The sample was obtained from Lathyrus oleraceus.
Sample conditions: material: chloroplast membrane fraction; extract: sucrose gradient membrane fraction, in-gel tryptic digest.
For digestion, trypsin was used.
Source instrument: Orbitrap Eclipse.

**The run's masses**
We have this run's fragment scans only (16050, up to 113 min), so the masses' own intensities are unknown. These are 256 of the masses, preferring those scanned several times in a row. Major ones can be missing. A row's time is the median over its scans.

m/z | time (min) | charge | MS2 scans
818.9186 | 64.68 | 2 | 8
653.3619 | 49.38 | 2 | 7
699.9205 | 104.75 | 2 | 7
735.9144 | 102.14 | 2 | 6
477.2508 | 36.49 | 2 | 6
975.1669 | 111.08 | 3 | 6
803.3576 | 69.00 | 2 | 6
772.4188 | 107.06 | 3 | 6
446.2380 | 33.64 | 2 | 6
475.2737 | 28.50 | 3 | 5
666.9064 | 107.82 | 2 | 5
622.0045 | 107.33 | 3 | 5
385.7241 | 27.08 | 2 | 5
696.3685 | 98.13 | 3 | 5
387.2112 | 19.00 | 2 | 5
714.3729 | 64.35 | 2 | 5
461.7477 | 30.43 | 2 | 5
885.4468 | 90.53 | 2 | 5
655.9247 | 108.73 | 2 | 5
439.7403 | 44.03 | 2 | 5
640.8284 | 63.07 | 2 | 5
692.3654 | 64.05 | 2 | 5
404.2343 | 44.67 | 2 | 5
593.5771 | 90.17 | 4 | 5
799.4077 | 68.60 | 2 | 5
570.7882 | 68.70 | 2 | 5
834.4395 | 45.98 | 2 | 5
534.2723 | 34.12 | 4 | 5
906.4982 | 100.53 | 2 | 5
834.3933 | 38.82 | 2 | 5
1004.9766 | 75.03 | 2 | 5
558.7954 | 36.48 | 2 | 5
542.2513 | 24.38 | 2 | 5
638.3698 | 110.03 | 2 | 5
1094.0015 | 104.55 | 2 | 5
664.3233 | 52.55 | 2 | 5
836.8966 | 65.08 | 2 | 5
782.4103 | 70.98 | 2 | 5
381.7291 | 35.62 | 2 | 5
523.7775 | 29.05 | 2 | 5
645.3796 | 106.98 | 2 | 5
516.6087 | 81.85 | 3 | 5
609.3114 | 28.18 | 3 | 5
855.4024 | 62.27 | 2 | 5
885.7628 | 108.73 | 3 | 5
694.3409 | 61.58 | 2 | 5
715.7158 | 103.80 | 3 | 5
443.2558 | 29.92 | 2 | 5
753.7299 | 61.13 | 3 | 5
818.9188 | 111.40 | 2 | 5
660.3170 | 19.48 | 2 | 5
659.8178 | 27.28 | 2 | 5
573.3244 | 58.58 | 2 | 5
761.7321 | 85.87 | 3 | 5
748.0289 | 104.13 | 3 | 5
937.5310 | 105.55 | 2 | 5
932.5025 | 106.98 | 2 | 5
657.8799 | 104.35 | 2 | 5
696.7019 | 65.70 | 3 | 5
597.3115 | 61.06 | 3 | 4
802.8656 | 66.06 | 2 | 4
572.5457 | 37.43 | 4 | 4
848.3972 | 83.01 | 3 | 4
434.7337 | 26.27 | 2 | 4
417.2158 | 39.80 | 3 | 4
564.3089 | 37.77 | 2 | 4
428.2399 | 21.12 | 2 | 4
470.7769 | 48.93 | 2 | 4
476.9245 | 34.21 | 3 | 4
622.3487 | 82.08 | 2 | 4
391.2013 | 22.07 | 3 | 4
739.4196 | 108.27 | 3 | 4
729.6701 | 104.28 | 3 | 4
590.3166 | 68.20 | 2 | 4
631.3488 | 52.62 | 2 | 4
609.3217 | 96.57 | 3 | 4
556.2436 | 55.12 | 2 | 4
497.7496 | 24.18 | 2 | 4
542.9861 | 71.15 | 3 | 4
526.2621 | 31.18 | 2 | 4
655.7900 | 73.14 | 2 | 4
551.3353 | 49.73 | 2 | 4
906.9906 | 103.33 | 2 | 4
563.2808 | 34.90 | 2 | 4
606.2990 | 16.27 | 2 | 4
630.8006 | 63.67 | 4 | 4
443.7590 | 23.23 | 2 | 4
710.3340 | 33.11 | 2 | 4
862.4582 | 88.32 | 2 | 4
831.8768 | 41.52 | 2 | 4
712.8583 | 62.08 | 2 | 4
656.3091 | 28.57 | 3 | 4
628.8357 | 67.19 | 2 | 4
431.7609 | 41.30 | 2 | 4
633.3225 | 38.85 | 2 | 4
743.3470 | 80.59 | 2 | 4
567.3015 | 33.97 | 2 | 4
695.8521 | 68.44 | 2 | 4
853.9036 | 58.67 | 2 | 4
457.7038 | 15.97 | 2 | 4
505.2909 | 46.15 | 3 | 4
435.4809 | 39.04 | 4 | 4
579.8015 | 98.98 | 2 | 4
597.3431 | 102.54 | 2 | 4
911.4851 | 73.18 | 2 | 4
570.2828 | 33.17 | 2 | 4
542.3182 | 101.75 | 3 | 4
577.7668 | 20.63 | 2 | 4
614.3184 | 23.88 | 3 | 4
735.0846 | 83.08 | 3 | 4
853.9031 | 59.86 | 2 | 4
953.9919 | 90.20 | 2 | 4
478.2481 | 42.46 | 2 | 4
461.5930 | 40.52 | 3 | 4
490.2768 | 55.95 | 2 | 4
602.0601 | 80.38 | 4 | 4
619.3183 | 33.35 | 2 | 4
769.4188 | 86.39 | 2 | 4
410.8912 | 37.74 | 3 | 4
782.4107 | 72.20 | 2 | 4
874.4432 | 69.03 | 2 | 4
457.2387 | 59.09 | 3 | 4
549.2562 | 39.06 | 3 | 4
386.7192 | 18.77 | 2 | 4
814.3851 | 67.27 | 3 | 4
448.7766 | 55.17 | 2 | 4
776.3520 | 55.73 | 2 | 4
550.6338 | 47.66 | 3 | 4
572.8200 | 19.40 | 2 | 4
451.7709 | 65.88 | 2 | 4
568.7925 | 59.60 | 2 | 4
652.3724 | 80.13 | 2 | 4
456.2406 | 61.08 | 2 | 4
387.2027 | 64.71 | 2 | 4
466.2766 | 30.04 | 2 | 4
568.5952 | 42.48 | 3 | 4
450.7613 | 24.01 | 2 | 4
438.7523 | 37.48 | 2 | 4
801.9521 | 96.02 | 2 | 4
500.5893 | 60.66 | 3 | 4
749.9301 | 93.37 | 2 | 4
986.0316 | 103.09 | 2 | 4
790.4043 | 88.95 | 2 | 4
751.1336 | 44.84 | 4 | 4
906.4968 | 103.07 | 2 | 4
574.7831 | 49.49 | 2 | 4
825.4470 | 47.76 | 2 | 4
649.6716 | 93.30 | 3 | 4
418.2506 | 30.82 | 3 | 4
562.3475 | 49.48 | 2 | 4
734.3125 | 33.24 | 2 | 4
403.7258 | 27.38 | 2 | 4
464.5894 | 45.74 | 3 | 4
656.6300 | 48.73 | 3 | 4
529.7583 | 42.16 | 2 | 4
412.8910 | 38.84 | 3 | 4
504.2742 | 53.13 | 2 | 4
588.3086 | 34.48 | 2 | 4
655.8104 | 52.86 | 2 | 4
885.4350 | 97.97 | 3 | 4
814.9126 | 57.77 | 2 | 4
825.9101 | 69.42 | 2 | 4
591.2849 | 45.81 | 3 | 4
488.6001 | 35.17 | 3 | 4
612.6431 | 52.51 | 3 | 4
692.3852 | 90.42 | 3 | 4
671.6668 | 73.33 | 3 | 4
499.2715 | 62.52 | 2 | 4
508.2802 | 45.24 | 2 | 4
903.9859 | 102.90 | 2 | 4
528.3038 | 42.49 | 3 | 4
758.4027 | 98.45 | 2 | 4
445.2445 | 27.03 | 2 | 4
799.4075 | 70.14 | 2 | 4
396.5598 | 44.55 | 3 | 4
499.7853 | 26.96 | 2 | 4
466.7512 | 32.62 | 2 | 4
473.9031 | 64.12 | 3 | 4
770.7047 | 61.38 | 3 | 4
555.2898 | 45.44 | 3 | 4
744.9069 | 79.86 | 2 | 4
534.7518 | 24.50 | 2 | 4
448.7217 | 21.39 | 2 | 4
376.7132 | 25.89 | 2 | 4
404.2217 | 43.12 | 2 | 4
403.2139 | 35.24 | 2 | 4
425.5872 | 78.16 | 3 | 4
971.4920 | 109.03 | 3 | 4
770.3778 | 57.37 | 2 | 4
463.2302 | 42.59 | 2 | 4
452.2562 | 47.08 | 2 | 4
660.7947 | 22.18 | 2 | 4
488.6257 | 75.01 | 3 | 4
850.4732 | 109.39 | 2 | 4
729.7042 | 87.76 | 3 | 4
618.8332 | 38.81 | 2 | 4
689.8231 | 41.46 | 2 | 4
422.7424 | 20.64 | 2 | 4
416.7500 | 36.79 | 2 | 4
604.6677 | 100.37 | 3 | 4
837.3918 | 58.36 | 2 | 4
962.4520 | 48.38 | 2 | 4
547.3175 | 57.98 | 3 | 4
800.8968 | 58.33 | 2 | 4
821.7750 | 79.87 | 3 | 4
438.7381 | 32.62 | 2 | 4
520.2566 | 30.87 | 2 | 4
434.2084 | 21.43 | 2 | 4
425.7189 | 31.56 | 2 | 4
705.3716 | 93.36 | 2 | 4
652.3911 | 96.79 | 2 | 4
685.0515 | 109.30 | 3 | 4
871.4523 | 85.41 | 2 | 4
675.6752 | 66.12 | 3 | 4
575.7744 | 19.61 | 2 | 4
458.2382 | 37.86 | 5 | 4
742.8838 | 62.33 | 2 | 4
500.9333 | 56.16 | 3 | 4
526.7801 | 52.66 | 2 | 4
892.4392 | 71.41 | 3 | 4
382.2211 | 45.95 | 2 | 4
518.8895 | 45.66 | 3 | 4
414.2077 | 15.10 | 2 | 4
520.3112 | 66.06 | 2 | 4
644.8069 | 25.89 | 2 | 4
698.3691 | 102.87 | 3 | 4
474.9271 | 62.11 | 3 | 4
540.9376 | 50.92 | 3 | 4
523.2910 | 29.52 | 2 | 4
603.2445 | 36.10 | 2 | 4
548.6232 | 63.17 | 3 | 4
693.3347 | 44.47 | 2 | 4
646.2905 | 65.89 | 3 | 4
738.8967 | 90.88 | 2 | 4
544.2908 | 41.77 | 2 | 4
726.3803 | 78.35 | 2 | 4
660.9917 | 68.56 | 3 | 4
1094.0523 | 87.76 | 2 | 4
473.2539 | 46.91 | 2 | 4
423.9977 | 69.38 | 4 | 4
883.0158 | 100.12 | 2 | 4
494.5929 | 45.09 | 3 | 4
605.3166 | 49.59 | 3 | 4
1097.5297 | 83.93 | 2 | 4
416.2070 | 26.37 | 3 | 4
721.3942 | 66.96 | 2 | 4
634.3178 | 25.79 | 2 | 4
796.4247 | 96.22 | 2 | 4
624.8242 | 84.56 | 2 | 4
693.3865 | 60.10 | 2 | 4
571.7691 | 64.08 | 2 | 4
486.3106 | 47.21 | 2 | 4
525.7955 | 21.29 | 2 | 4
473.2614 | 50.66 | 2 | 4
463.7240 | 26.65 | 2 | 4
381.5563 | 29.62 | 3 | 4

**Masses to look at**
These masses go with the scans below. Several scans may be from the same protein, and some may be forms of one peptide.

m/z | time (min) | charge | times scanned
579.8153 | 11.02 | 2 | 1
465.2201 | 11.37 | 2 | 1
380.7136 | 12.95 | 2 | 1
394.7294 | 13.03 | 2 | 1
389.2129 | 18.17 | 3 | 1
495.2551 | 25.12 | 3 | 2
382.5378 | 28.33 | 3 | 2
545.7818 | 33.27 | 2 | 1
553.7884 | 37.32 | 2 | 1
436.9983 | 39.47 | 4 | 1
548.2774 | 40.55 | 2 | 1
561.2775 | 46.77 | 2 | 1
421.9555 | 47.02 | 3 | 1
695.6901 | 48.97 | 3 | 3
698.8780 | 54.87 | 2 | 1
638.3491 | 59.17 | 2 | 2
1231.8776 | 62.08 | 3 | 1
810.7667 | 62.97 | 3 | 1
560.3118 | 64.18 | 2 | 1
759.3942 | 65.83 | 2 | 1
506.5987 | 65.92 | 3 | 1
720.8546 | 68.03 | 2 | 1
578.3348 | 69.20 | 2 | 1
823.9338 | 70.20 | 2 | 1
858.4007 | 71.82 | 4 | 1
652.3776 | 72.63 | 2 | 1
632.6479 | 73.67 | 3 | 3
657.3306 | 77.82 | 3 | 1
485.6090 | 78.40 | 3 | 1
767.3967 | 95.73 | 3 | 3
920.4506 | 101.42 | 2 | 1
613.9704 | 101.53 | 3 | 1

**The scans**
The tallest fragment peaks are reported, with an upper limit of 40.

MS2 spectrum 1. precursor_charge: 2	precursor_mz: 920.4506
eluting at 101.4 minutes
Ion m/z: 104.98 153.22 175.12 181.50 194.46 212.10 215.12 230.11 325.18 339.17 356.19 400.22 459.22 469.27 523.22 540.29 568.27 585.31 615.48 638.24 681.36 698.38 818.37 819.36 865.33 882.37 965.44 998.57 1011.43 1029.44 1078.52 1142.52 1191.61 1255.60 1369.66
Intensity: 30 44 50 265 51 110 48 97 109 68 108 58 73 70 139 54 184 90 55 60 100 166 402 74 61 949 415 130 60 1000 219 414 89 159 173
Assignment: AASLQNLIFPFDNM[Oxidation]DK
Posterior probability: 99%
Protein: Ribonuclease III domain-containing protein RNC1, chloroplastic (KIW84_024977, A0A9D5BA12)
What each peak is:
y4+	523.22
y5+	638.24
y7+	882.37
y8+	1029.44
y9+	1142.52
y10+	1255.60
y11+	1369.66
b3+	230.11
b6+	585.31
b7+	698.38
y4-CH4SO+	459.22
y7-CH4SO+	818.37
y7-NH3+	865.33
y8-CH4SO+	965.44
y8-H2O+	1011.43
y9-CH4SO+	1078.52
y10-CH4SO+	1191.61
b3-H2O+	212.10
b4-H2O+	325.18
b6-NH3+	568.27
b7-NH3+	681.36
int LQN	356.19
int ASLQ	400.22
int LQNL	469.27

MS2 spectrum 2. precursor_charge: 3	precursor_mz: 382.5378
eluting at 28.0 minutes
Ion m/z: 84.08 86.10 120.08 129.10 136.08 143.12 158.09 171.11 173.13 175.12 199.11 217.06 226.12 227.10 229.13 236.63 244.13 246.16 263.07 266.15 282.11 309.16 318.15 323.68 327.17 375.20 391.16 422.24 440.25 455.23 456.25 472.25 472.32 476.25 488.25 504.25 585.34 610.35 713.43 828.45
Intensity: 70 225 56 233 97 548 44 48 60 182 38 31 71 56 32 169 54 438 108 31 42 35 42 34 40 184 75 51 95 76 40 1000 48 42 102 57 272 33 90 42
Assignment: GLM[Oxidation]DKLPEAR
Posterior probability: 99%
Protein: Sulfoquinovosyl transferase sqd2 (KIW84_034248, A0A9D4XY39)
What each peak is:
y1+	175.12
y2+	246.16
y3+	375.20
y4+	472.25
y4++	236.63
y5+	585.34
y6+	713.43
y7+	828.45
y8++	488.25
b2+	171.11
b3+	318.15
y1-NH3+	158.09
y2-NH3+	229.13
y4-NH3+	455.23
y8-CH4SO++	456.25
b6-CH4SO+	610.35
a2+	143.12
int PE-CO	199.11
int PE	227.10
int DK	244.13
int M[Oxidation]D	263.07
int M[Oxidation]DK	391.16
int LM[Oxidation]DK	504.25
imm K-NH3	84.08
imm L/I	86.10

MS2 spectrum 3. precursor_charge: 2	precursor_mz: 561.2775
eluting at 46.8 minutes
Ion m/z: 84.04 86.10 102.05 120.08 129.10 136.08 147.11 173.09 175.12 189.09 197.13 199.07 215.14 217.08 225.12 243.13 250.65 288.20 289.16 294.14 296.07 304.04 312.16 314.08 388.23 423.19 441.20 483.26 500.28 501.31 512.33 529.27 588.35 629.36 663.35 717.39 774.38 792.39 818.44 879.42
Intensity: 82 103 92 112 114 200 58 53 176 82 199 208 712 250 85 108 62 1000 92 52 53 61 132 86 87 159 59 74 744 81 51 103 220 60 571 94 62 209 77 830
Assignment: ELSEYPDIR
Posterior probability: 99%
Protein: Protein CHLORORESPIRATORY REDUCTION 6 (KIW84_071343, A0A9D4ZVR4)
What each peak is:
y1+	175.12
y2+	288.20
y4+	500.28
y4++	250.65
y5+	663.35
y6+	792.39
y7+	879.42
b2+	243.13
y4-NH3+	483.26
y6-H2O+	774.38
b2-H2O+	225.12
b3-H2O+	312.16
b4-H2O+	441.20
a1+	102.05
a2+	215.14
int SE-CO	189.09
int SE-H2O	199.07
int SE	217.08
imm E-H2O	84.04
imm L/I	86.10
imm Y	136.08

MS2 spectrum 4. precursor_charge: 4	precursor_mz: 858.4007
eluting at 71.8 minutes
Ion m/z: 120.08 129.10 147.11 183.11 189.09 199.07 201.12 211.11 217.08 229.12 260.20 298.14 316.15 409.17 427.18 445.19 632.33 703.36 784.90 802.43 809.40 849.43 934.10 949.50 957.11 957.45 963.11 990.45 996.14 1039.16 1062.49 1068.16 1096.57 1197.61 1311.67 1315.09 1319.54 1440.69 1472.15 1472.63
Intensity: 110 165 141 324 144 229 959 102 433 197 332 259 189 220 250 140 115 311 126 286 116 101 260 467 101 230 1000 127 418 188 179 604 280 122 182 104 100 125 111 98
Assignment: EVSEVSNESDGDRDLTEKENTFFVAQEDIK
Posterior probability: 99%
Protein: K(+) efflux antiporter 2 (KIW84_033671, A0A9D4XWH9)
What each peak is:
y1+	147.11
y2+	260.20
y5+	632.33
y6+	703.36
y7+	802.43
y8+	949.50
y9+	1096.57
y10+	1197.61
y11+	1311.67
y12+	1440.69
y13++	784.90
y14++	849.43
y24+++	934.10
y25+++	963.11
y26+++	996.14
y27+++	1039.16
y28+++	1068.16
b2+	229.12
b3+	316.15
b4+	445.19
b23++	1315.09
y1-H2O+	129.10
b2-H2O+	211.11
b3-H2O+	298.14
b4-H2O+	427.18
a2+	201.12
int SE-CO	189.09
int SE-H2O	199.07
int SE	217.08
imm F	120.08

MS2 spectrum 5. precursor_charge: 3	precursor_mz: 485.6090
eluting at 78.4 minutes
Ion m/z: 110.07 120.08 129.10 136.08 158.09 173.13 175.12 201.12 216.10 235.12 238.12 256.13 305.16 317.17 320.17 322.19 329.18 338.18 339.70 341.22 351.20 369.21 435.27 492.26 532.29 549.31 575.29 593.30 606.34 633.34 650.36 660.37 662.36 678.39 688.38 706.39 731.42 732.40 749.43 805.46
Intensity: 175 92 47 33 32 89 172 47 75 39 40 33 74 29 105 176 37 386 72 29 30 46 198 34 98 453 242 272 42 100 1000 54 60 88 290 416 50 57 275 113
Assignment: SLHPGTIVTNLFR
Posterior probability: 99%
Protein: Short-chain dehydrogenase TIC 32, chloroplastic (TIC32, Q6RVV4)
What each peak is:
y1+	175.12
y2+	322.19
y3+	435.27
y4+	549.31
y5+	650.36
y6+	749.43
b2+	201.12
b3+	338.18
b5+	492.26
b6+	593.30
b7+	706.39
b8+	805.46
y1-NH3+	158.09
y2-NH3+	305.16
y4-NH3+	532.29
y5-NH3+	633.34
y5-NH3++	317.17
y6-H2O+	731.42
y6-NH3+	732.40
b3-H2O+	320.17
b6-H2O+	575.29
b7-H2O+	688.38
a2+	173.13
a7+	678.39
int TN	216.10
int HP	235.12
int PGT-H2O	238.12
int PGT	256.13
int TNL	329.18
int PGTI	369.21
imm H	110.07
imm F	120.08

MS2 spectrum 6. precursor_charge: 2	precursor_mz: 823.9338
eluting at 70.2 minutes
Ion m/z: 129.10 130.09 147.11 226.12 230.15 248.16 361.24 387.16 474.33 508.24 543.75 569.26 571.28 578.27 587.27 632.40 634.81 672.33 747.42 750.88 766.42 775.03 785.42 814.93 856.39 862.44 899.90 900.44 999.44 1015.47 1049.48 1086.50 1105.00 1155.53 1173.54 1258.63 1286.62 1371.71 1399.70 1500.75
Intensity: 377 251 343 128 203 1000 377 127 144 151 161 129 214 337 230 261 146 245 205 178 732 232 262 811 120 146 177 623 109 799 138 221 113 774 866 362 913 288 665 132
Assignment: DRDLATIDDASLLTK
Posterior probability: 99%
Protein: K(+) efflux antiporter 2 (KIW84_033671, A0A9D4XWH9)
What each peak is:
y1+	147.11
y2+	248.16
y3+	361.24
y4+	474.33
y6+	632.40
y7+	747.42
y14++	766.42
b3+	387.16
b5+	571.28
b6+	672.33
b7+	785.42
b8+	900.44
b9+	1015.47
b9++	508.24
b10+	1086.50
b10++	543.75
b11+	1173.54
b11++	587.27
b12+	1286.62
b13+	1399.70
b14+	1500.75
b14++	750.88
y1-H2O+	129.10
y1-NH3+	130.09
y2-H2O+	230.15
b11-H2O+	1155.53
b11-H2O++	578.27
b12-H2O++	634.81
a12+	1258.63
a13+	1371.71
parent-H2O++	814.93

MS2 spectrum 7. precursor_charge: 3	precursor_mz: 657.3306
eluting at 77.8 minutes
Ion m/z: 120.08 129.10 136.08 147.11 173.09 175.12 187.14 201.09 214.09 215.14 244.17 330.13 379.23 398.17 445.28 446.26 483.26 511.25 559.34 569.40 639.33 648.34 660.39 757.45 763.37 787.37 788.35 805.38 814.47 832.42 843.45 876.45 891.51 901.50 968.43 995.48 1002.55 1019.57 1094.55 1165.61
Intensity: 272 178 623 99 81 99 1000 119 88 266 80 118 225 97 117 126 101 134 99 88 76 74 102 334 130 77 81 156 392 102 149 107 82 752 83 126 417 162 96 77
Assignment: TIAEEFNYTSGPTIEVAK
Posterior probability: 99%
Protein: Large ribosomal subunit protein uL18c (KIW84_010377, A0A9D5BBD9)
What each peak is:
y1+	147.11
y4+	446.26
y5+	559.34
y6+	660.39
y7+	757.45
y7++	379.23
y8+	814.47
y9+	901.50
y10+	1002.55
y11+	1165.61
b2+	215.14
b7+	805.38
b8+	968.43
y1-H2O+	129.10
b7-H2O+	787.37
b7-NH3+	788.35
a2+	187.14
int AE-CO	173.09
int AE	201.09
int AEE	330.13
imm F	120.08
imm Y	136.08

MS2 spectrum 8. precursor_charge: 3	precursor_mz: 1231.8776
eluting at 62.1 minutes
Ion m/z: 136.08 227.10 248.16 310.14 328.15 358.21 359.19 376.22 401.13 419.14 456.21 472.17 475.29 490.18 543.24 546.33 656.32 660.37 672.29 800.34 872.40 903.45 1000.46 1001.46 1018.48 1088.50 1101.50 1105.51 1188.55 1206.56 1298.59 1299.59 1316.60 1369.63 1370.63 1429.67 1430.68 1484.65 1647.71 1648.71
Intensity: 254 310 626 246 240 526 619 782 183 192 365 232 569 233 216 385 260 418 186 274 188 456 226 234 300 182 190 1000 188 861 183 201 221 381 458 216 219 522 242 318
Assignment: LSPETQSEQTSQISDDTAQYDYTSDNENAVQTK
Posterior probability: 99%
Protein: K(+) efflux antiporter 2 (KIW84_033671, A0A9D4XWH9)
What each peak is:
y2+	248.16
y3+	376.22
y4+	475.29
y5+	546.33
y6+	660.37
y8+	903.45
y9+	1018.48
y10+	1105.51
y11+	1206.56
y12+	1369.63
y13+	1484.65
y14+	1647.71
b6+	656.32
b8+	872.40
b9+	1000.46
b10+	1101.50
b11+	1188.55
b12+	1316.60
b13+	1429.67
y3-H2O+	358.21
y3-NH3+	359.19
y9-NH3+	1001.46
b12-H2O+	1298.59
int PE	227.10
int PET-H2O	310.14
int PET	328.15
int SDDT	419.14
int PETQ	456.21
int PETQS	543.24
int PETQSE	672.29
imm Y	136.08
b12-H2O+ M+1	1299.59
y12+ M+1	1370.63
b13+ M+1	1430.68
y14+ M+1	1648.71

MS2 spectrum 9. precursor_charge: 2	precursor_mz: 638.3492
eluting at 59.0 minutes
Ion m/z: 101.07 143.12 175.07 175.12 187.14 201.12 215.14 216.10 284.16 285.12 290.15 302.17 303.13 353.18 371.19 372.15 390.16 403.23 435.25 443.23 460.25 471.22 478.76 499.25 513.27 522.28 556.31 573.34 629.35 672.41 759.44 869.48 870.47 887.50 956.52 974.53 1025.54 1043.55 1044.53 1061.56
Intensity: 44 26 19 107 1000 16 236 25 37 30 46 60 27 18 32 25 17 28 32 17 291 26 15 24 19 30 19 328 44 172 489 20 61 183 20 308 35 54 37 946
Assignment: TLSSQSVLGLDR
Posterior probability: 99%
Protein: Mechanosensitive ion channel MscS domain-containing protein (KIW84_045320, A0A9D4XK46)
What each peak is:
y1+	175.12
y2+	290.15
y3+	403.23
y4+	460.25
y5+	573.34
y6+	672.41
y7+	759.44
y8+	887.50
y9+	974.53
y10+	1061.56
b2+	215.14
b3+	302.17
y4-NH3+	443.23
y5-NH3+	556.31
y8-H2O+	869.48
y8-NH3+	870.47
y8-H2O++	435.25
y9-H2O+	956.52
y9-H2O++	478.76
y10-H2O+	1043.55
y10-NH3+	1044.53
y10-H2O++	522.28
b3-H2O+	284.16
b4-H2O+	371.19
b5-H2O+	499.25
a2+	187.14
parent-H2O++	629.35
int SS	175.07
int LS	201.12
int SQ	216.10
int SSQ-H2O	285.12
int SSQ	303.13
int SSQS	390.16
imm Q	101.07

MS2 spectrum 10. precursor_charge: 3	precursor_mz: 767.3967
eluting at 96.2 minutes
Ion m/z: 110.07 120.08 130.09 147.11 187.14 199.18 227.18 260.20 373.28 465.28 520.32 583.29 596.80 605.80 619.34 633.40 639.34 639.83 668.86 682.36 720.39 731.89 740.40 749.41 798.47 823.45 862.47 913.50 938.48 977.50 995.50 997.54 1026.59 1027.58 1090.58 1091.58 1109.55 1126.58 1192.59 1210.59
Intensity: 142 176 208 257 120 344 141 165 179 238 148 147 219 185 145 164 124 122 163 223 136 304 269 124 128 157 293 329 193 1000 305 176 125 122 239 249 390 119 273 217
Assignment: no peptide assigned
Seems to contain ions of: IITHPNFNGNTLDNDIM[Oxidation]LIK [z=3] - y1+ 147.11, b2+ 227.18, y2+ 260.20, y3+ 373.28, b4+ 465.28, y4+ 520.32, y5+ 633.40, b7+ 823.45, y7+ 862.47, y8+ 977.50, y9+ 1090.58

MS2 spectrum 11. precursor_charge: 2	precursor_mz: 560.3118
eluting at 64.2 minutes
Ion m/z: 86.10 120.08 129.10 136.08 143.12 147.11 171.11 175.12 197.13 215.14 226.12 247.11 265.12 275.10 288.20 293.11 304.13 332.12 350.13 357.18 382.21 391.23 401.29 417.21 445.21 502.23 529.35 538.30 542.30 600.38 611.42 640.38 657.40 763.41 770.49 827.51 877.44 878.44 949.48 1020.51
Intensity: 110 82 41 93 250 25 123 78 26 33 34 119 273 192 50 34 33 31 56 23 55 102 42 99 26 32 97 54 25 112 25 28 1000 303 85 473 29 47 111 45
Assignment: EYGIGAQILR
Posterior probability: 99%
Protein: GTP cyclohydrolase II (KIW84_072548, A0A9D4VNC8)
What each peak is:
y1+	175.12
y2+	288.20
y3+	401.29
y4+	529.35
y5+	600.38
y6+	657.40
y7+	770.49
y8+	827.51
b2+	293.11
b3+	350.13
y6-NH3+	640.38
b2-H2O+	275.10
b3-H2O+	332.12
b4-H2O+	445.21
b5-H2O+	502.23
a2+	265.12
imm L/I	86.10
imm Y	136.08
Probably co-isolated: VAADPQFPFK [z=2] - y1+ 147.11, b2+ 171.11, b4+ 357.18, y3+ 391.23, y4+ 538.30, y6+ 763.41, y7+ 878.44, y8+ 949.48, y9+ 1020.51

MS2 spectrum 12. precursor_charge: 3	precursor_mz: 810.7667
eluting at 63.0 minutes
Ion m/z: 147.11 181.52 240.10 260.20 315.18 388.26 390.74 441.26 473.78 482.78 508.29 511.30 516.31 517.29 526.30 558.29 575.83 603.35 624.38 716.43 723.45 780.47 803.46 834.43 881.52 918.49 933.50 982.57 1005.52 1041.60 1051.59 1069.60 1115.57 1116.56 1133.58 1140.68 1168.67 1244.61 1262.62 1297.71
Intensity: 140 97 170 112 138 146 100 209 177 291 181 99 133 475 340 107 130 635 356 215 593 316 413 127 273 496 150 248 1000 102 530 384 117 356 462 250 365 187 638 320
Assignment: TGRPVLVGTTSVEQSDSLSQQLK
Posterior probability: 99%
Protein: Protein translocase subunit SecA, chloroplastic (SecA, Q41062)
What each peak is:
y1+	147.11
y2+	260.20
y3+	388.26
y4+	516.31
y5+	603.35
y6+	716.43
y7+	803.46
y8+	918.49
y9+	1005.52
y10+	1133.58
y11+	1262.62
b3+	315.18
b5+	511.30
b6+	624.38
b7+	723.45
b8+	780.47
b8++	390.74
b9+	881.52
b9++	441.26
b10+	982.57
b11+	1069.60
b12+	1168.67
b13+	1297.71
y10-H2O+	1115.57
y10-NH3+	1116.56
y10-H2O++	558.29
y11-H2O+	1244.61
b10-H2O++	482.78
b11-H2O+	1051.59
b11-H2O++	526.30
b12-H2O++	575.83
a12+	1140.68

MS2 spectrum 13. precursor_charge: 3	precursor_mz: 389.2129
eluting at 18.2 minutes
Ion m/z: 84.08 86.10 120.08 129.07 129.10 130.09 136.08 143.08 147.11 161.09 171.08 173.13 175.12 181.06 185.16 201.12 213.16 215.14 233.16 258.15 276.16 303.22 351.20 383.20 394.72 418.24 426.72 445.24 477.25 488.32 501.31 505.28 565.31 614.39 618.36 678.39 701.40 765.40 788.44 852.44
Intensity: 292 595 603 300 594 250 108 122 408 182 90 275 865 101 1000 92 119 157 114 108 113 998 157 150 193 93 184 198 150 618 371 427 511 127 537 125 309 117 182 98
Assignment: LVTSM[Oxidation]LSDKR
Posterior probability: 99%
Protein: 1-aminocyclopropane-1-carboxylate synthase (KIW84_013156, A0A9D5GXL2)
What each peak is:
y1+	175.12
y2+	303.22
y3+	418.24
y4+	505.28
y5+	618.36
y6+	765.40
y6++	383.20
y7+	852.44
y7++	426.72
y8++	477.25
b2+	213.16
y6-CH4SO+	701.40
y6-CH4SO++	351.20
y7-CH4SO+	788.44
y7-CH4SO++	394.72
y8-CH4SO++	445.24
a2+	185.16
int VT-CO	173.13
int VT	201.12
imm K-NH3	84.08
imm L/I	86.10

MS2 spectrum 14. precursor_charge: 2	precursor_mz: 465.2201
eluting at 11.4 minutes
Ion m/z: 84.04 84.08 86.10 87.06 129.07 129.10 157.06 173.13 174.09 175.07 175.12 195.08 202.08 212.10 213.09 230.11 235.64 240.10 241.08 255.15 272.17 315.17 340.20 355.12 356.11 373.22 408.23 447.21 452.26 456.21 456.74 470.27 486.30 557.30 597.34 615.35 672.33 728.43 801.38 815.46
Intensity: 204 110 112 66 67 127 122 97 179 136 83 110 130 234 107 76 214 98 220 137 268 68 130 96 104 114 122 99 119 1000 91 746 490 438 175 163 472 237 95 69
Assignment: QEDSPTPR
Posterior probability: 99%
Protein: ABC transporter B member 28 (KIW84_013051, A0A9D5GX69)
What each peak is:
y1+	175.12
y2+	272.17
y3+	373.22
y4+	470.27
y4++	235.64
y5+	557.30
y6+	672.33
y7+	801.38
y2-NH3+	255.15
y4-H2O+	452.26
b2-H2O+	240.10
b2-NH3+	241.08
b3-H2O+	355.12
b3-NH3+	356.11
a2+	230.11
parent-H2O++	456.21
imm E-H2O	84.04

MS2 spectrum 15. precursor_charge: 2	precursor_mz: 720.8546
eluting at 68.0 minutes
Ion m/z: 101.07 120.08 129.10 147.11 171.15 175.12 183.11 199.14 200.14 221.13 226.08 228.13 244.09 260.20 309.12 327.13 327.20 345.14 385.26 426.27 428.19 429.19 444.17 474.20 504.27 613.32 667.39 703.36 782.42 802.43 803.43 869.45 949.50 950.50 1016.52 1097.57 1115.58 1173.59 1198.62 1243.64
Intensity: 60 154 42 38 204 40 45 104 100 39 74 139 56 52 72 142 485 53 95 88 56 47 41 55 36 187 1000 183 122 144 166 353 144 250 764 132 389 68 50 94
Relative to scan 4, the neutral mass is about 1989.88 Da lighter. Shared peaks include scan 4's y1+, y2+, y6+, y7+ and y8+.
Assignment: ENTFFVAQEDIK
Posterior probability: 99%
Protein: K(+) efflux antiporter 2 (KIW84_033671, A0A9D4XWH9)
What each peak is:
y1+	147.11
y2+	260.20
y4+	504.27
y6+	703.36
y7+	802.43
y8+	949.50
b2+	244.09
b3+	345.14
y1-H2O+	129.10
b2-H2O+	226.08
b3-H2O+	327.13
b4-H2O+	474.20
imm Q	101.07
imm F	120.08
Probably co-isolated: VVQVFSDPNAPLR [z=2] - y1+ 175.12, b2+ 199.14, b3+ 327.20, y3+ 385.26, b4+ 426.27, y6+ 667.39, y7+ 782.42, y8+ 869.45, y9+ 1016.52, y10+ 1115.58, y11+ 1243.64

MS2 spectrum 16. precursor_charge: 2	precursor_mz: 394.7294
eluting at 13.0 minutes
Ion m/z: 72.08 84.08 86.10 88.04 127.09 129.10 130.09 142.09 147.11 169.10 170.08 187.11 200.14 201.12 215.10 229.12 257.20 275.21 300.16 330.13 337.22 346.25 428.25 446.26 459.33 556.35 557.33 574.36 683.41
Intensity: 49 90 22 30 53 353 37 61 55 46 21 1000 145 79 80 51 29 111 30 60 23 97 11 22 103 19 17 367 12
Assignment: DVDLAKK
Posterior probability: 99%
Protein: Short-chain dehydrogenase TIC 32, chloroplastic (TIC32, Q6RVV4)
What each peak is:
y1+	147.11
y2+	275.21
y3+	346.25
y4+	459.33
y5+	574.36
y6++	337.22
b2+	215.10
b3+	330.13
y1-H2O+	129.10
y1-NH3+	130.09
y2-H2O+	257.20
y5-H2O+	556.35
y5-NH3+	557.33
a1+	88.04
a2+	187.11
int AK	200.14
int DL-CO	201.12
int DL	229.12
int DLA	300.16
int DLAK	428.25
imm V	72.08
imm K-NH3	84.08
imm L/I	86.10

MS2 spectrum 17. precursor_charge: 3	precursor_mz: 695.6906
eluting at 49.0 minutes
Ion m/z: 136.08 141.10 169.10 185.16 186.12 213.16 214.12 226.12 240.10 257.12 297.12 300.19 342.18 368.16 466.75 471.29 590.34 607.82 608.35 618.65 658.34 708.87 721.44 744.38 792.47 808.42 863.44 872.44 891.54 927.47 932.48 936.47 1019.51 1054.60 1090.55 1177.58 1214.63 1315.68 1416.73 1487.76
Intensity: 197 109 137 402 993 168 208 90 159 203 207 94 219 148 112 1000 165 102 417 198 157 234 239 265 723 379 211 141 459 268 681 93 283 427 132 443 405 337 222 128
Assignment: NVQQGAATTC[Carbamidomethyl]YVALHPQVK
Posterior probability: 99%
Protein: Short-chain dehydrogenase TIC 32, chloroplastic (TIC32, Q6RVV4)
What each peak is:
y4+	471.29
y5+	608.35
y6+	721.44
y7+	792.47
y8+	891.54
y9+	1054.60
y10+	1214.63
y10++	607.82
y11+	1315.68
y11++	658.34
y12+	1416.73
y12++	708.87
y13+	1487.76
y13++	744.38
y15++	808.42
y16++	872.44
y17++	936.47
b2+	214.12
b3+	342.18
y16-H2O++	863.44
y17-H2O++	927.47
a2+	186.12
int PQ	226.12
int QQ	257.12
imm Y	136.08

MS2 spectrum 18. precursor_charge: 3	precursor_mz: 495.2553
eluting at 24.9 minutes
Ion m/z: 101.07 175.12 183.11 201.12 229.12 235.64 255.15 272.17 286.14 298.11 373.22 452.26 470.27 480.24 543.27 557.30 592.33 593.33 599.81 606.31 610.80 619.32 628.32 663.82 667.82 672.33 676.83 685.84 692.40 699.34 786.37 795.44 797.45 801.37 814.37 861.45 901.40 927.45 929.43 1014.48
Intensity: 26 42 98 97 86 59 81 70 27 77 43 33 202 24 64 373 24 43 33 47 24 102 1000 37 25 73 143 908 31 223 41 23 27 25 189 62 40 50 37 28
Against scan 14, the neutral mass is about 554.32 Da heavier. Shared peaks include that scan's y1+, y2+, y3+, y4+, y4++, y5+, y6+ and y7+.
Assignment: LDGLRQEDSPTPR
Posterior probability: 99%
Protein: ABC transporter B member 28 (KIW84_013051, A0A9D5GX69)
What each peak is:
y1+	175.12
y2+	272.17
y3+	373.22
y4+	470.27
y4++	235.64
y5+	557.30
y6+	672.33
y7+	801.37
y8+	929.43
y9++	543.27
y10++	599.81
y11++	628.32
y12++	685.84
b2+	229.12
b3+	286.14
b8+	927.45
b9+	1014.48
y2-NH3+	255.15
y4-H2O+	452.26
y11-H2O++	619.32
y12-H2O++	676.83
a2+	201.12
imm Q	101.07

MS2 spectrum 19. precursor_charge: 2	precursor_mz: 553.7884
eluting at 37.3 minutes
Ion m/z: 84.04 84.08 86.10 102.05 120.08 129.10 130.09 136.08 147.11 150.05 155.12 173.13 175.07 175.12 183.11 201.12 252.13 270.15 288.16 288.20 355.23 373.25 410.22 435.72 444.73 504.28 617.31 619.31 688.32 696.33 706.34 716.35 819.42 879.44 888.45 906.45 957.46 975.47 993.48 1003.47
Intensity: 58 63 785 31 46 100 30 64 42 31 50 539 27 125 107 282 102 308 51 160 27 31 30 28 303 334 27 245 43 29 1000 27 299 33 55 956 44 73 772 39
Assignment: ISSLSDSELR
Posterior probability: 99%
Protein: a variant or close relative of Protein translocase subunit SecA, chloroplastic (SecA, Q41062)
What each peak is:
y1+	175.12
y2+	288.20
y4+	504.28
y5+	619.31
y6+	706.34
y7+	819.42
y7++	410.22
y8+	906.45
y9+	993.48
b2+	201.12
b3+	288.16
y6-H2O+	688.32
y8-H2O+	888.45
y8-H2O++	444.73
y9-H2O+	975.47
b2-H2O+	183.11
b3-H2O+	270.15
a2+	173.13
int SS	175.07
imm E-H2O	84.04
imm L/I	86.10
imm E	102.05

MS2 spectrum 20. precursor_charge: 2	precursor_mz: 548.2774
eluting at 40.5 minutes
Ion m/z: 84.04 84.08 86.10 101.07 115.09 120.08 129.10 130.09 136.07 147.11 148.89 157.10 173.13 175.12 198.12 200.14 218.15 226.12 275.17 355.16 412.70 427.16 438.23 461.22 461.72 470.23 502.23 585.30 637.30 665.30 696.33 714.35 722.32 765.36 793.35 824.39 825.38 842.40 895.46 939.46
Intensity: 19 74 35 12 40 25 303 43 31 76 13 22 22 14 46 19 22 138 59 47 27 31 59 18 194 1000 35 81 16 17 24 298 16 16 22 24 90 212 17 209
Assignment: GVPQEFYGAK
Posterior probability: 99%
Protein: Sulfoquinovosyl transferase sqd2 (KIW84_034248, A0A9D4XY39)
What each peak is:
y1+	147.11
y2+	218.15
y3+	275.17
y4+	438.23
y5+	585.30
y6+	714.35
y7+	842.40
y8+	939.46
y8++	470.23
b2+	157.10
y1-NH3+	130.09
y2-H2O+	200.14
y6-H2O+	696.33
y7-H2O+	824.39
y7-NH3+	825.38
y7-H2O++	412.70
y8-H2O++	461.22
y8-NH3++	461.72
a2+	129.10
int PQ-CO	198.12
int PQ	226.12
int PQE	355.16
int PQEF	502.23
int PQEFYG	722.32
imm E-H2O	84.04
imm K-NH3	84.08
imm Q	101.07
imm F	120.08
imm Y	136.07

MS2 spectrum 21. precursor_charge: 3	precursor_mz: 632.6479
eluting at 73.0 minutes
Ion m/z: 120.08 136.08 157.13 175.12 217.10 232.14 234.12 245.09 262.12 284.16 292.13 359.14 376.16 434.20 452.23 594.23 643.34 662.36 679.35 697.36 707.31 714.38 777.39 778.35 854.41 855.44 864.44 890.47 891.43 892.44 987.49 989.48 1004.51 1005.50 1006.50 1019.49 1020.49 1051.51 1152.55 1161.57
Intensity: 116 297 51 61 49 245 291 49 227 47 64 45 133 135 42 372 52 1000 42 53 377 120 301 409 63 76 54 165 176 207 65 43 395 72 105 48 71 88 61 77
Assignment: LSTVQNAYQIALC[Carbamidomethyl]SDGR
Posterior probability: 99%
Protein: ABC transporter B member 28 (KIW84_013051, A0A9D5GX69)
What each peak is:
y1+	175.12
y2+	232.14
y4+	434.20
y5+	594.23
y6+	707.31
y7+	778.35
y8+	891.43
y9+	1019.49
b6+	643.34
b7+	714.38
b9+	1005.50
b3-H2O+	284.16
b7-NH3+	697.36
b9-H2O+	987.49
imm Y	136.08

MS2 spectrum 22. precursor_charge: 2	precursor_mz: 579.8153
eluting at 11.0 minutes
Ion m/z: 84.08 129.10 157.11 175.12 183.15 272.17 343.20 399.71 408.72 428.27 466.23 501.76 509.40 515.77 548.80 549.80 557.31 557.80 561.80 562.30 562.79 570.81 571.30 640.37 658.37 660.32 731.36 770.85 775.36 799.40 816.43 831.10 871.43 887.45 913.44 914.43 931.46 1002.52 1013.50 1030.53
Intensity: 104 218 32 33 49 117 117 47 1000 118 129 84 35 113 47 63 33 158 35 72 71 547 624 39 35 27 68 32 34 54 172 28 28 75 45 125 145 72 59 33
Assignment: KVDGTTERPR
Posterior probability: 99%
Protein: Large ribosomal subunit protein uL18c (KIW84_010377, A0A9D5BBD9)
What each peak is:
y1+	175.12
y2+	272.17
y3+	428.27
y4+	557.31
y5+	658.37
y7+	816.43
y7++	408.72
y8+	931.46
y8++	466.23
y9+	1030.53
y9++	515.77
b3+	343.20
b7+	731.36
b8+	887.45
y1-H2O+	157.11
y7-NH3+	799.40
y7-H2O++	399.71
y8-H2O+	913.44
y8-NH3+	914.43
y9-NH3+	1013.50
parent-H2O++	570.81
parent-NH3++	571.30
imm K-NH3	84.08

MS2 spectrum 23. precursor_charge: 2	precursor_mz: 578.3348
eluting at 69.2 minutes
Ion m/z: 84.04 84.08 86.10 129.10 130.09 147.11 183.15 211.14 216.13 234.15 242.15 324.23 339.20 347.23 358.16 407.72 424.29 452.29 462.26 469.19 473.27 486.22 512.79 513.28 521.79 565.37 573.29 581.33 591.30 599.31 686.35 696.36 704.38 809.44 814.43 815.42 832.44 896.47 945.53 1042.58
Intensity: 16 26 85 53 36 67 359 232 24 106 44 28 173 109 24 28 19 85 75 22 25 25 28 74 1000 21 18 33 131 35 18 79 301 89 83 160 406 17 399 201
Assignment: IPLQIEDLSK
Posterior probability: 99%
Protein: Mechanosensitive ion channel MscS domain-containing protein (KIW84_045320, A0A9D4XK46)
What each peak is:
y1+	147.11
y2+	234.15
y3+	347.23
y4+	462.26
y5+	591.30
y6+	704.38
y7+	832.44
y8+	945.53
y8++	473.27
y9+	1042.58
y9++	521.79
b2+	211.14
b3+	324.23
b4+	452.29
b5+	565.37
b7+	809.44
y1-H2O+	129.10
y1-NH3+	130.09
y2-H2O+	216.13
y5-H2O+	573.29
y7-H2O+	814.43
y7-NH3+	815.42
y7-H2O++	407.72
y9-H2O++	512.79
y9-NH3++	513.28
a2+	183.15
a4+	424.29
int LQ	242.15
int PLQ	339.20
int IED	358.16
int QIED	486.22
int PLQIE	581.33
int PLQIED	696.36
imm E-H2O	84.04
imm K-NH3	84.08
imm L/I	86.10

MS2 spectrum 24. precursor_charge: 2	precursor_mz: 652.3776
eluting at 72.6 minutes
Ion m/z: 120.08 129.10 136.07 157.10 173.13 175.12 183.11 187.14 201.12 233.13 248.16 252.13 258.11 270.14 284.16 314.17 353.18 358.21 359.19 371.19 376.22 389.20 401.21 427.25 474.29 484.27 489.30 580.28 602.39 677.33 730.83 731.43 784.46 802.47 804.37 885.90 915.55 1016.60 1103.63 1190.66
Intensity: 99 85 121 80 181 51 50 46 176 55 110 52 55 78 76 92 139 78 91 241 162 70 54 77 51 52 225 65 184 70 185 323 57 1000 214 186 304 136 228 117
Assignment: LSSTIAEIIQTK
Posterior probability: 99%
Protein: L-dopachrome isomerase (KIW84_040517, A0A9D5APV6)
What each peak is:
y2+	248.16
y3+	376.22
y4+	489.30
y5+	602.39
y6+	731.43
y7+	802.47
y8+	915.55
y9+	1016.60
y10+	1103.63
y11+	1190.66
b2+	201.12
b4+	389.20
y1-H2O+	129.10
y3-H2O+	358.21
y3-NH3+	359.19
y7-H2O+	784.46
b2-H2O+	183.11
b3-H2O+	270.14
b4-H2O+	371.19
b5-H2O+	484.27
a2+	173.13
int IAE	314.17
int IAEI	427.25

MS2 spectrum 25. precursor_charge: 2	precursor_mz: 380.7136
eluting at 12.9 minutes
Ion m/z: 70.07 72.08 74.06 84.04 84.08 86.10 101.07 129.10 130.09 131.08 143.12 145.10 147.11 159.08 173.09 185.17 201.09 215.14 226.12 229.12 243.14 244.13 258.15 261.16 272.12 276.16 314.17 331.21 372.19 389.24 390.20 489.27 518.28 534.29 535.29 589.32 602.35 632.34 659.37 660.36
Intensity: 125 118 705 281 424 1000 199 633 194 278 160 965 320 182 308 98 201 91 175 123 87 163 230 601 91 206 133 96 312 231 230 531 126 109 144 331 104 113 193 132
Assignment: TGIVENK
Posterior probability: 99%
Protein: Peroxisomal biogenesis factor (KIW84_033723, A0A9D4XWM4)
What each peak is:
y1+	147.11
y2+	261.16
y3+	390.20
y4+	489.27
y5+	602.35
y6+	659.37
b2+	159.08
y1-H2O+	129.10
y1-NH3+	130.09
y2-NH3+	244.13
y3-H2O+	372.19
a1+	74.06
a2+	131.08
int VE	229.12
imm V	72.08
imm E-H2O	84.04
imm K-NH3	84.08
imm L/I	86.10
Probably co-isolated: TAAELEK [z=2] - b2+ 173.09, y2+ 276.16, y3+ 389.24, y4+ 518.28, y5+ 589.32, y6+ 660.36

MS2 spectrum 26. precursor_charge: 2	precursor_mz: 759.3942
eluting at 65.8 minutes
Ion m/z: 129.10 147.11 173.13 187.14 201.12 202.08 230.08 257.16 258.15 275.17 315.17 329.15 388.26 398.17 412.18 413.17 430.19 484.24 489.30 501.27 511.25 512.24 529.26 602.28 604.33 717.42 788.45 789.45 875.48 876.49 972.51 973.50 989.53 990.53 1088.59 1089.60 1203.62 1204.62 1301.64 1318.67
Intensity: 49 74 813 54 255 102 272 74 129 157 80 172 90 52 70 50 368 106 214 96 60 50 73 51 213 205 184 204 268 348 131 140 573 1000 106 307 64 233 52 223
Assignment: SLNDVNSALDTIQK
Posterior probability: 99%
Protein: K(+) efflux antiporter 2 (KIW84_033671, A0A9D4XWH9)
What each peak is:
y1+	147.11
y2+	275.17
y3+	388.26
y4+	489.30
y5+	604.33
y6+	717.42
y7+	788.45
y8+	875.48
y9+	989.53
y10+	1088.59
y11+	1203.62
b2+	201.12
b3+	315.17
b4+	430.19
b5+	529.26
y1-H2O+	129.10
y2-H2O+	257.16
y2-NH3+	258.15
y9-NH3+	972.51
b4-H2O+	412.18
b5-H2O+	511.25
a2+	173.13
a5+	501.27
int NS	202.08
int ND	230.08
int NDV	329.15
y9-NH3+ M+1	973.50

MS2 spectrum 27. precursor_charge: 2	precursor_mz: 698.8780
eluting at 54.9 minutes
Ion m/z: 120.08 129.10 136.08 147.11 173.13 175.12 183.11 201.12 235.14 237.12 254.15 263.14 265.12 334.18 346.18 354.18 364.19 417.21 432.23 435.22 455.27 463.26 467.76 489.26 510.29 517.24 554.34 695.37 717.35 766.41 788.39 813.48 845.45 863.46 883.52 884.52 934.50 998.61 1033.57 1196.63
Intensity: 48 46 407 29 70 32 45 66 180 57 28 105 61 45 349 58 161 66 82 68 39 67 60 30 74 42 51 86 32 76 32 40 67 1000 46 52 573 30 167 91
Assignment: VTYVAPAGQYSLK
Posterior probability: 99%
Protein: V-type proton ATPase catalytic subunit A (KIW84_076861, A0A9D4VYX9)
What each peak is:
y1+	147.11
y4+	510.29
y6+	695.37
y7+	766.41
y8+	863.46
y8++	432.23
y9+	934.50
y9++	467.76
y10+	1033.57
y11+	1196.63
b2+	201.12
b3+	364.19
b4+	463.26
y1-H2O+	129.10
y8-H2O+	845.45
b2-H2O+	183.11
b3-H2O+	346.18
a2+	173.13
int YV-CO	235.14
int TY-CO	237.12
int YV	263.14
int TY	265.12
int YVA	334.18
int PAGQ	354.18
int TYVA	435.22
int PAGQY	517.24
imm Y	136.08

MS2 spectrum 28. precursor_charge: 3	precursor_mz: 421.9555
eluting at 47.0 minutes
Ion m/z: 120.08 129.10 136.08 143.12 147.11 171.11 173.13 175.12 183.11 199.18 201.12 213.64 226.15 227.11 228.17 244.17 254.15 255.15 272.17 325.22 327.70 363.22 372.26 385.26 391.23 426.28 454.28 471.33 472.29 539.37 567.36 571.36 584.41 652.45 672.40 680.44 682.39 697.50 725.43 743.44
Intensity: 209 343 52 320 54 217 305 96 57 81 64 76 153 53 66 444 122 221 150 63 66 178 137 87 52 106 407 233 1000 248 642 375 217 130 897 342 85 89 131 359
Assignment: SRPLLLIVKPK
Posterior probability: 99%
Protein: Probable sodium/metabolite cotransporter BASS4, chloroplastic (KIW84_062931, A0A9D4W844)
What each peak is:
y1+	147.11
y2+	244.17
y3+	372.26
y4+	471.33
y5+	584.41
y6+	697.50
b4+	454.28
b5+	567.36
b6+	680.44
y1-H2O+	129.10
y2-H2O+	226.15
b2-NH3+	227.11
a4+	426.28
a5+	539.37
a6+	652.45
int VKP	325.22

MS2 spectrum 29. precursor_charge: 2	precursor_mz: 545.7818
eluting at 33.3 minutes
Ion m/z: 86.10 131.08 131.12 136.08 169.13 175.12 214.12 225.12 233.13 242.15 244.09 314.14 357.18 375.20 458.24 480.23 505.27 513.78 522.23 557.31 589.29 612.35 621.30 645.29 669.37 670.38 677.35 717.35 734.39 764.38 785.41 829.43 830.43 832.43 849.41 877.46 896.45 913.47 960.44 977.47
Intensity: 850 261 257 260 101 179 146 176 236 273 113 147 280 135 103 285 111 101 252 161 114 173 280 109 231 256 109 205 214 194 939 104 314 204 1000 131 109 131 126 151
Assignment: IQDLVM[Oxidation]AER
Posterior probability: 99%
Protein: Ribonuclease III domain-containing protein RNC1, chloroplastic (KIW84_024977, A0A9D5BA12)
What each peak is:
y1+	175.12
y3+	375.20
y4+	522.23
y5+	621.30
y6+	734.39
y7+	849.41
y8+	977.47
b2+	242.15
b3+	357.18
y4-CH4SO+	458.24
y5-CH4SO+	557.31
y6-CH4SO+	670.38
y7-CH4SO+	785.41
y8-CH4SO+	913.47
y8-NH3+	960.44
y8-H2O++	480.23
b2-NH3+	225.12
parent-CH4SO++	513.78
int QD	244.09
imm L/I	86.10

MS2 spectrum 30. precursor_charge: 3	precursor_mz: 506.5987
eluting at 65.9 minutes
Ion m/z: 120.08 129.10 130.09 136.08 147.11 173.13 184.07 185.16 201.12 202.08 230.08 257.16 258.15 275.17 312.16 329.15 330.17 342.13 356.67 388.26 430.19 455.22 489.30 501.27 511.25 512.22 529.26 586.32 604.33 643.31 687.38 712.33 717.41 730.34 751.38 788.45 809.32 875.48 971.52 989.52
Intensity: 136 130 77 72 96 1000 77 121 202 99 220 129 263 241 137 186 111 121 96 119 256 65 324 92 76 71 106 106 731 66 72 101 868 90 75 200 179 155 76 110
The same neutral mass as scan 26, in a different charge state and at about the same time. Recurring here: scan 26's y2+, y3+, y4+, y5+, y6+, y7+, y8+ and y9+.
Assignment: SLNDVNSALDTIQK
Posterior probability: 99%
Protein: K(+) efflux antiporter 2 (KIW84_033671, A0A9D4XWH9)
What each peak is:
y1+	147.11
y2+	275.17
y3+	388.26
y4+	489.30
y5+	604.33
y6+	717.41
y7+	788.45
y8+	875.48
y9+	989.52
b2+	201.12
b4+	430.19
b5+	529.26
b6+	643.31
b7+	730.34
y1-H2O+	129.10
y1-NH3+	130.09
y2-H2O+	257.16
y2-NH3+	258.15
y5-H2O+	586.32
y9-H2O+	971.52
b5-H2O+	511.25
b7-H2O+	712.33
a2+	173.13
a5+	501.27
int NS-H2O	184.07
int NS	202.08
int ND	230.08
int LDT-H2O	312.16
int NDV	329.15
int LDT	330.17

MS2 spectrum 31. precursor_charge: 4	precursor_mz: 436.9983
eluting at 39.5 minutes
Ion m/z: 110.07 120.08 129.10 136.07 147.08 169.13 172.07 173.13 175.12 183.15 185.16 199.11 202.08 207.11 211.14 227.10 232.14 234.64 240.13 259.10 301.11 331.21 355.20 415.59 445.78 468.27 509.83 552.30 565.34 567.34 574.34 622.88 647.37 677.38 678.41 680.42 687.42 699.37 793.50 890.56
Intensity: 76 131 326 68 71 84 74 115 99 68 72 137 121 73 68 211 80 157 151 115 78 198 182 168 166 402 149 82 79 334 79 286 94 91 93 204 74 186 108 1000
Assignment: LSNGEPEKPLIVHVGR
Posterior probability: 99%
Protein: Sulfoquinovosyl transferase sqd2 (KIW84_034248, A0A9D4XY39)
What each peak is:
y1+	175.12
y2+	232.14
y3+	331.21
y4+	468.27
y4++	234.64
y5+	567.34
y6+	680.42
y7+	793.50
y8+	890.56
y8++	445.78
y9++	509.83
y11++	622.88
y11+++	415.59
b13-NH3++	699.37
a2+	173.13
int NG	172.07
int PL-CO	183.15
int EP-CO	199.11
int SN	202.08
int PL	211.14
int EP	227.10
int SNG	259.10
int NGE	301.11
int PEK	355.20
int PEKPL	565.34
int PEKPLI	678.41
imm H	110.07

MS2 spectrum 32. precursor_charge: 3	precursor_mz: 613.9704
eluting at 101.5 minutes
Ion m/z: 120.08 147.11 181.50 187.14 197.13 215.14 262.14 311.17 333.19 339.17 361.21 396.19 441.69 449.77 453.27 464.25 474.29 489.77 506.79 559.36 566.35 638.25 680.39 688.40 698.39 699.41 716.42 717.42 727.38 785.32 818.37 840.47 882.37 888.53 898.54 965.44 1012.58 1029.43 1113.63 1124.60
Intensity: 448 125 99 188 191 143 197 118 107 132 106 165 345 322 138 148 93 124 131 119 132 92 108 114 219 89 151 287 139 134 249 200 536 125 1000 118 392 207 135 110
The same neutral mass as scan 1, at another charge and at about the same time. The peaks in common include that scan's b7+, y5+, y7+ and y8+.
Assignment: AASLQNLIFPFDNM[Oxidation]DK
Posterior probability: 90%
Protein: Ribonuclease III domain-containing protein RNC1, chloroplastic (KIW84_024977, A0A9D5BA12)
What each peak is:
y1+	147.11
y2+	262.14
y5+	638.25
y6+	785.32
y7+	882.37
y7++	441.69
y8+	1029.43
b7+	698.39
y7-CH4SO+	818.37
y8-CH4SO+	965.44
imm F	120.08
Probably co-isolated: LTNPLEIIWK [z=2] - b2+ 215.14, y2+ 333.19, y4+ 559.36, y5+ 688.40, y7+ 898.54, y8+ 1012.58, y9+ 1113.63

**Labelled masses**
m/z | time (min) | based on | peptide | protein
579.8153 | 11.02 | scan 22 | KVDGTTERPR | Large ribosomal subunit protein uL18c (A0A9D5BBD9)
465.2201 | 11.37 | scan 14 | QEDSPTPR | ABC transporter B member 28 (A0A9D5GX69)
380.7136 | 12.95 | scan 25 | TGIVENK | Peroxisomal biogenesis factor (A0A9D4XWM4)
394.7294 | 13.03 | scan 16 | DVDLAKK | TIC32
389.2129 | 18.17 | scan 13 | LVTSM[Oxidation]LSDKR | 1-aminocyclopropane-1-carboxylate synthase (A0A9D5GXL2)
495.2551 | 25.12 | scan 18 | LDGLRQEDSPTPR | ABC transporter B member 28 (A0A9D5GX69)
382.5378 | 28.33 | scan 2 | GLM[Oxidation]DKLPEAR | Sulfoquinovosyl transferase sqd2 (A0A9D4XY39)
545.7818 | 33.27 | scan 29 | IQDLVM[Oxidation]AER | Ribonuclease III domain-containing protein RNC1, chloroplastic (A0A9D5BA12)
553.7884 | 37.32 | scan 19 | ISSLSDSELR | a variant or close relative of SecA
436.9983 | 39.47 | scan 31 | LSNGEPEKPLIVHVGR | Sulfoquinovosyl transferase sqd2 (A0A9D4XY39)
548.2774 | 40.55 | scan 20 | GVPQEFYGAK | Sulfoquinovosyl transferase sqd2 (A0A9D4XY39)
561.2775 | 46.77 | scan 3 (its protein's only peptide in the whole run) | ELSEYPDIR | Protein CHLORORESPIRATORY REDUCTION 6 (A0A9D4ZVR4) (rests on one peptide)
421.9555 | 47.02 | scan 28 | SRPLLLIVKPK | Probable sodium/metabolite cotransporter BASS4, chloroplastic (A0A9D4W844)
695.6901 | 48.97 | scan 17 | NVQQGAATTC[Carbamidomethyl]YVALHPQVK | TIC32
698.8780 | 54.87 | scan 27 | VTYVAPAGQYSLK | V-type proton ATPase catalytic subunit A (A0A9D4VYX9)
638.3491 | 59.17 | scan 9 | TLSSQSVLGLDR | Mechanosensitive ion channel MscS domain-containing protein (A0A9D4XK46)
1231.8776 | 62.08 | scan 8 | LSPETQSEQTSQISDDTAQYDYTSDNENAVQTK | K(+) efflux antiporter 2 (A0A9D4XWH9)
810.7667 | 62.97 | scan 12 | TGRPVLVGTTSVEQSDSLSQQLK | SecA
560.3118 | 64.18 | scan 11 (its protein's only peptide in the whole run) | EYGIGAQILR | GTP cyclohydrolase II (A0A9D4VNC8) (rests on one peptide)
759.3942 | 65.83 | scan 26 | SLNDVNSALDTIQK | K(+) efflux antiporter 2 (A0A9D4XWH9)
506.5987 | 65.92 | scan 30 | SLNDVNSALDTIQK | K(+) efflux antiporter 2 (A0A9D4XWH9)
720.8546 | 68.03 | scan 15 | ENTFFVAQEDIK | K(+) efflux antiporter 2 (A0A9D4XWH9)
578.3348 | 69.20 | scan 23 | IPLQIEDLSK | Mechanosensitive ion channel MscS domain-containing protein (A0A9D4XK46)
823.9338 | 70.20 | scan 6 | DRDLATIDDASLLTK | K(+) efflux antiporter 2 (A0A9D4XWH9)
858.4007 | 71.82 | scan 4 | EVSEVSNESDGDRDLTEKENTFFVAQEDIK | K(+) efflux antiporter 2 (A0A9D4XWH9)
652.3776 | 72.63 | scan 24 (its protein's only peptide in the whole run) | LSSTIAEIIQTK | L-dopachrome isomerase (A0A9D5APV6) (rests on one peptide)
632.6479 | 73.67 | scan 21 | LSTVQNAYQIALC[Carbamidomethyl]SDGR | ABC transporter B member 28 (A0A9D5GX69)
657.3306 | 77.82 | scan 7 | TIAEEFNYTSGPTIEVAK | Large ribosomal subunit protein uL18c (A0A9D5BBD9)
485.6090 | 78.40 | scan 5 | SLHPGTIVTNLFR | TIC32
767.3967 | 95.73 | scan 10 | unassigned | -
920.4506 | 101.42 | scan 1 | AASLQNLIFPFDNM[Oxidation]DK | Ribonuclease III domain-containing protein RNC1, chloroplastic (A0A9D5BA12)
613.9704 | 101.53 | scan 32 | AASLQNLIFPFDNM[Oxidation]DK | Ribonuclease III domain-containing protein RNC1, chloroplastic (A0A9D5BA12)

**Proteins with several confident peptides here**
- Scans 1, 29 and 32: 2 peptides of Ribonuclease III domain-containing protein RNC1, chloroplastic (KIW84_024977, A0A9D5BA12). These scans cover residues 243-258 and 431-439 of its 537 residues.
- Scans 2, 20 and 31: 3 peptides of Sulfoquinovosyl transferase sqd2 (KIW84_034248, A0A9D4XY39). These scans cover residues 147-156, 301-316 and 328-337 of its 511 residues.
- Scans 4, 6, 8, 15, 26 and 30: 5 peptides of K(+) efflux antiporter 2 (KIW84_033671, A0A9D4XWH9). These scans cover residues 208-221, 259-288 and 409-456 of its 1199 residues.
- Scans 5, 16 and 17: 3 peptides of Short-chain dehydrogenase TIC 32, chloroplastic (TIC32, Q6RVV4). These scans cover residues 228-240, 259-277 and 298-304 of its 316 residues.
- Scans 7 and 22: 2 peptides of Large ribosomal subunit protein uL18c (KIW84_010377, A0A9D5BBD9). These scans cover residues 61-70 and 102-119 of its 164 residues.
- Scans 9 and 23: 2 peptides of Mechanosensitive ion channel MscS domain-containing protein (KIW84_045320, A0A9D4XK46). These scans cover residues 306-317 and 444-453 of its 536 residues.
- Scans 12 and 19: 2 peptides of Protein translocase subunit SecA, chloroplastic (SecA, Q41062) or of its close relatives.
- Scans 14, 18 and 21: 3 peptides of ABC transporter B member 28 (KIW84_013051, A0A9D5GX69). These scans cover residues 81-93 and 671-687 of its 716 residues.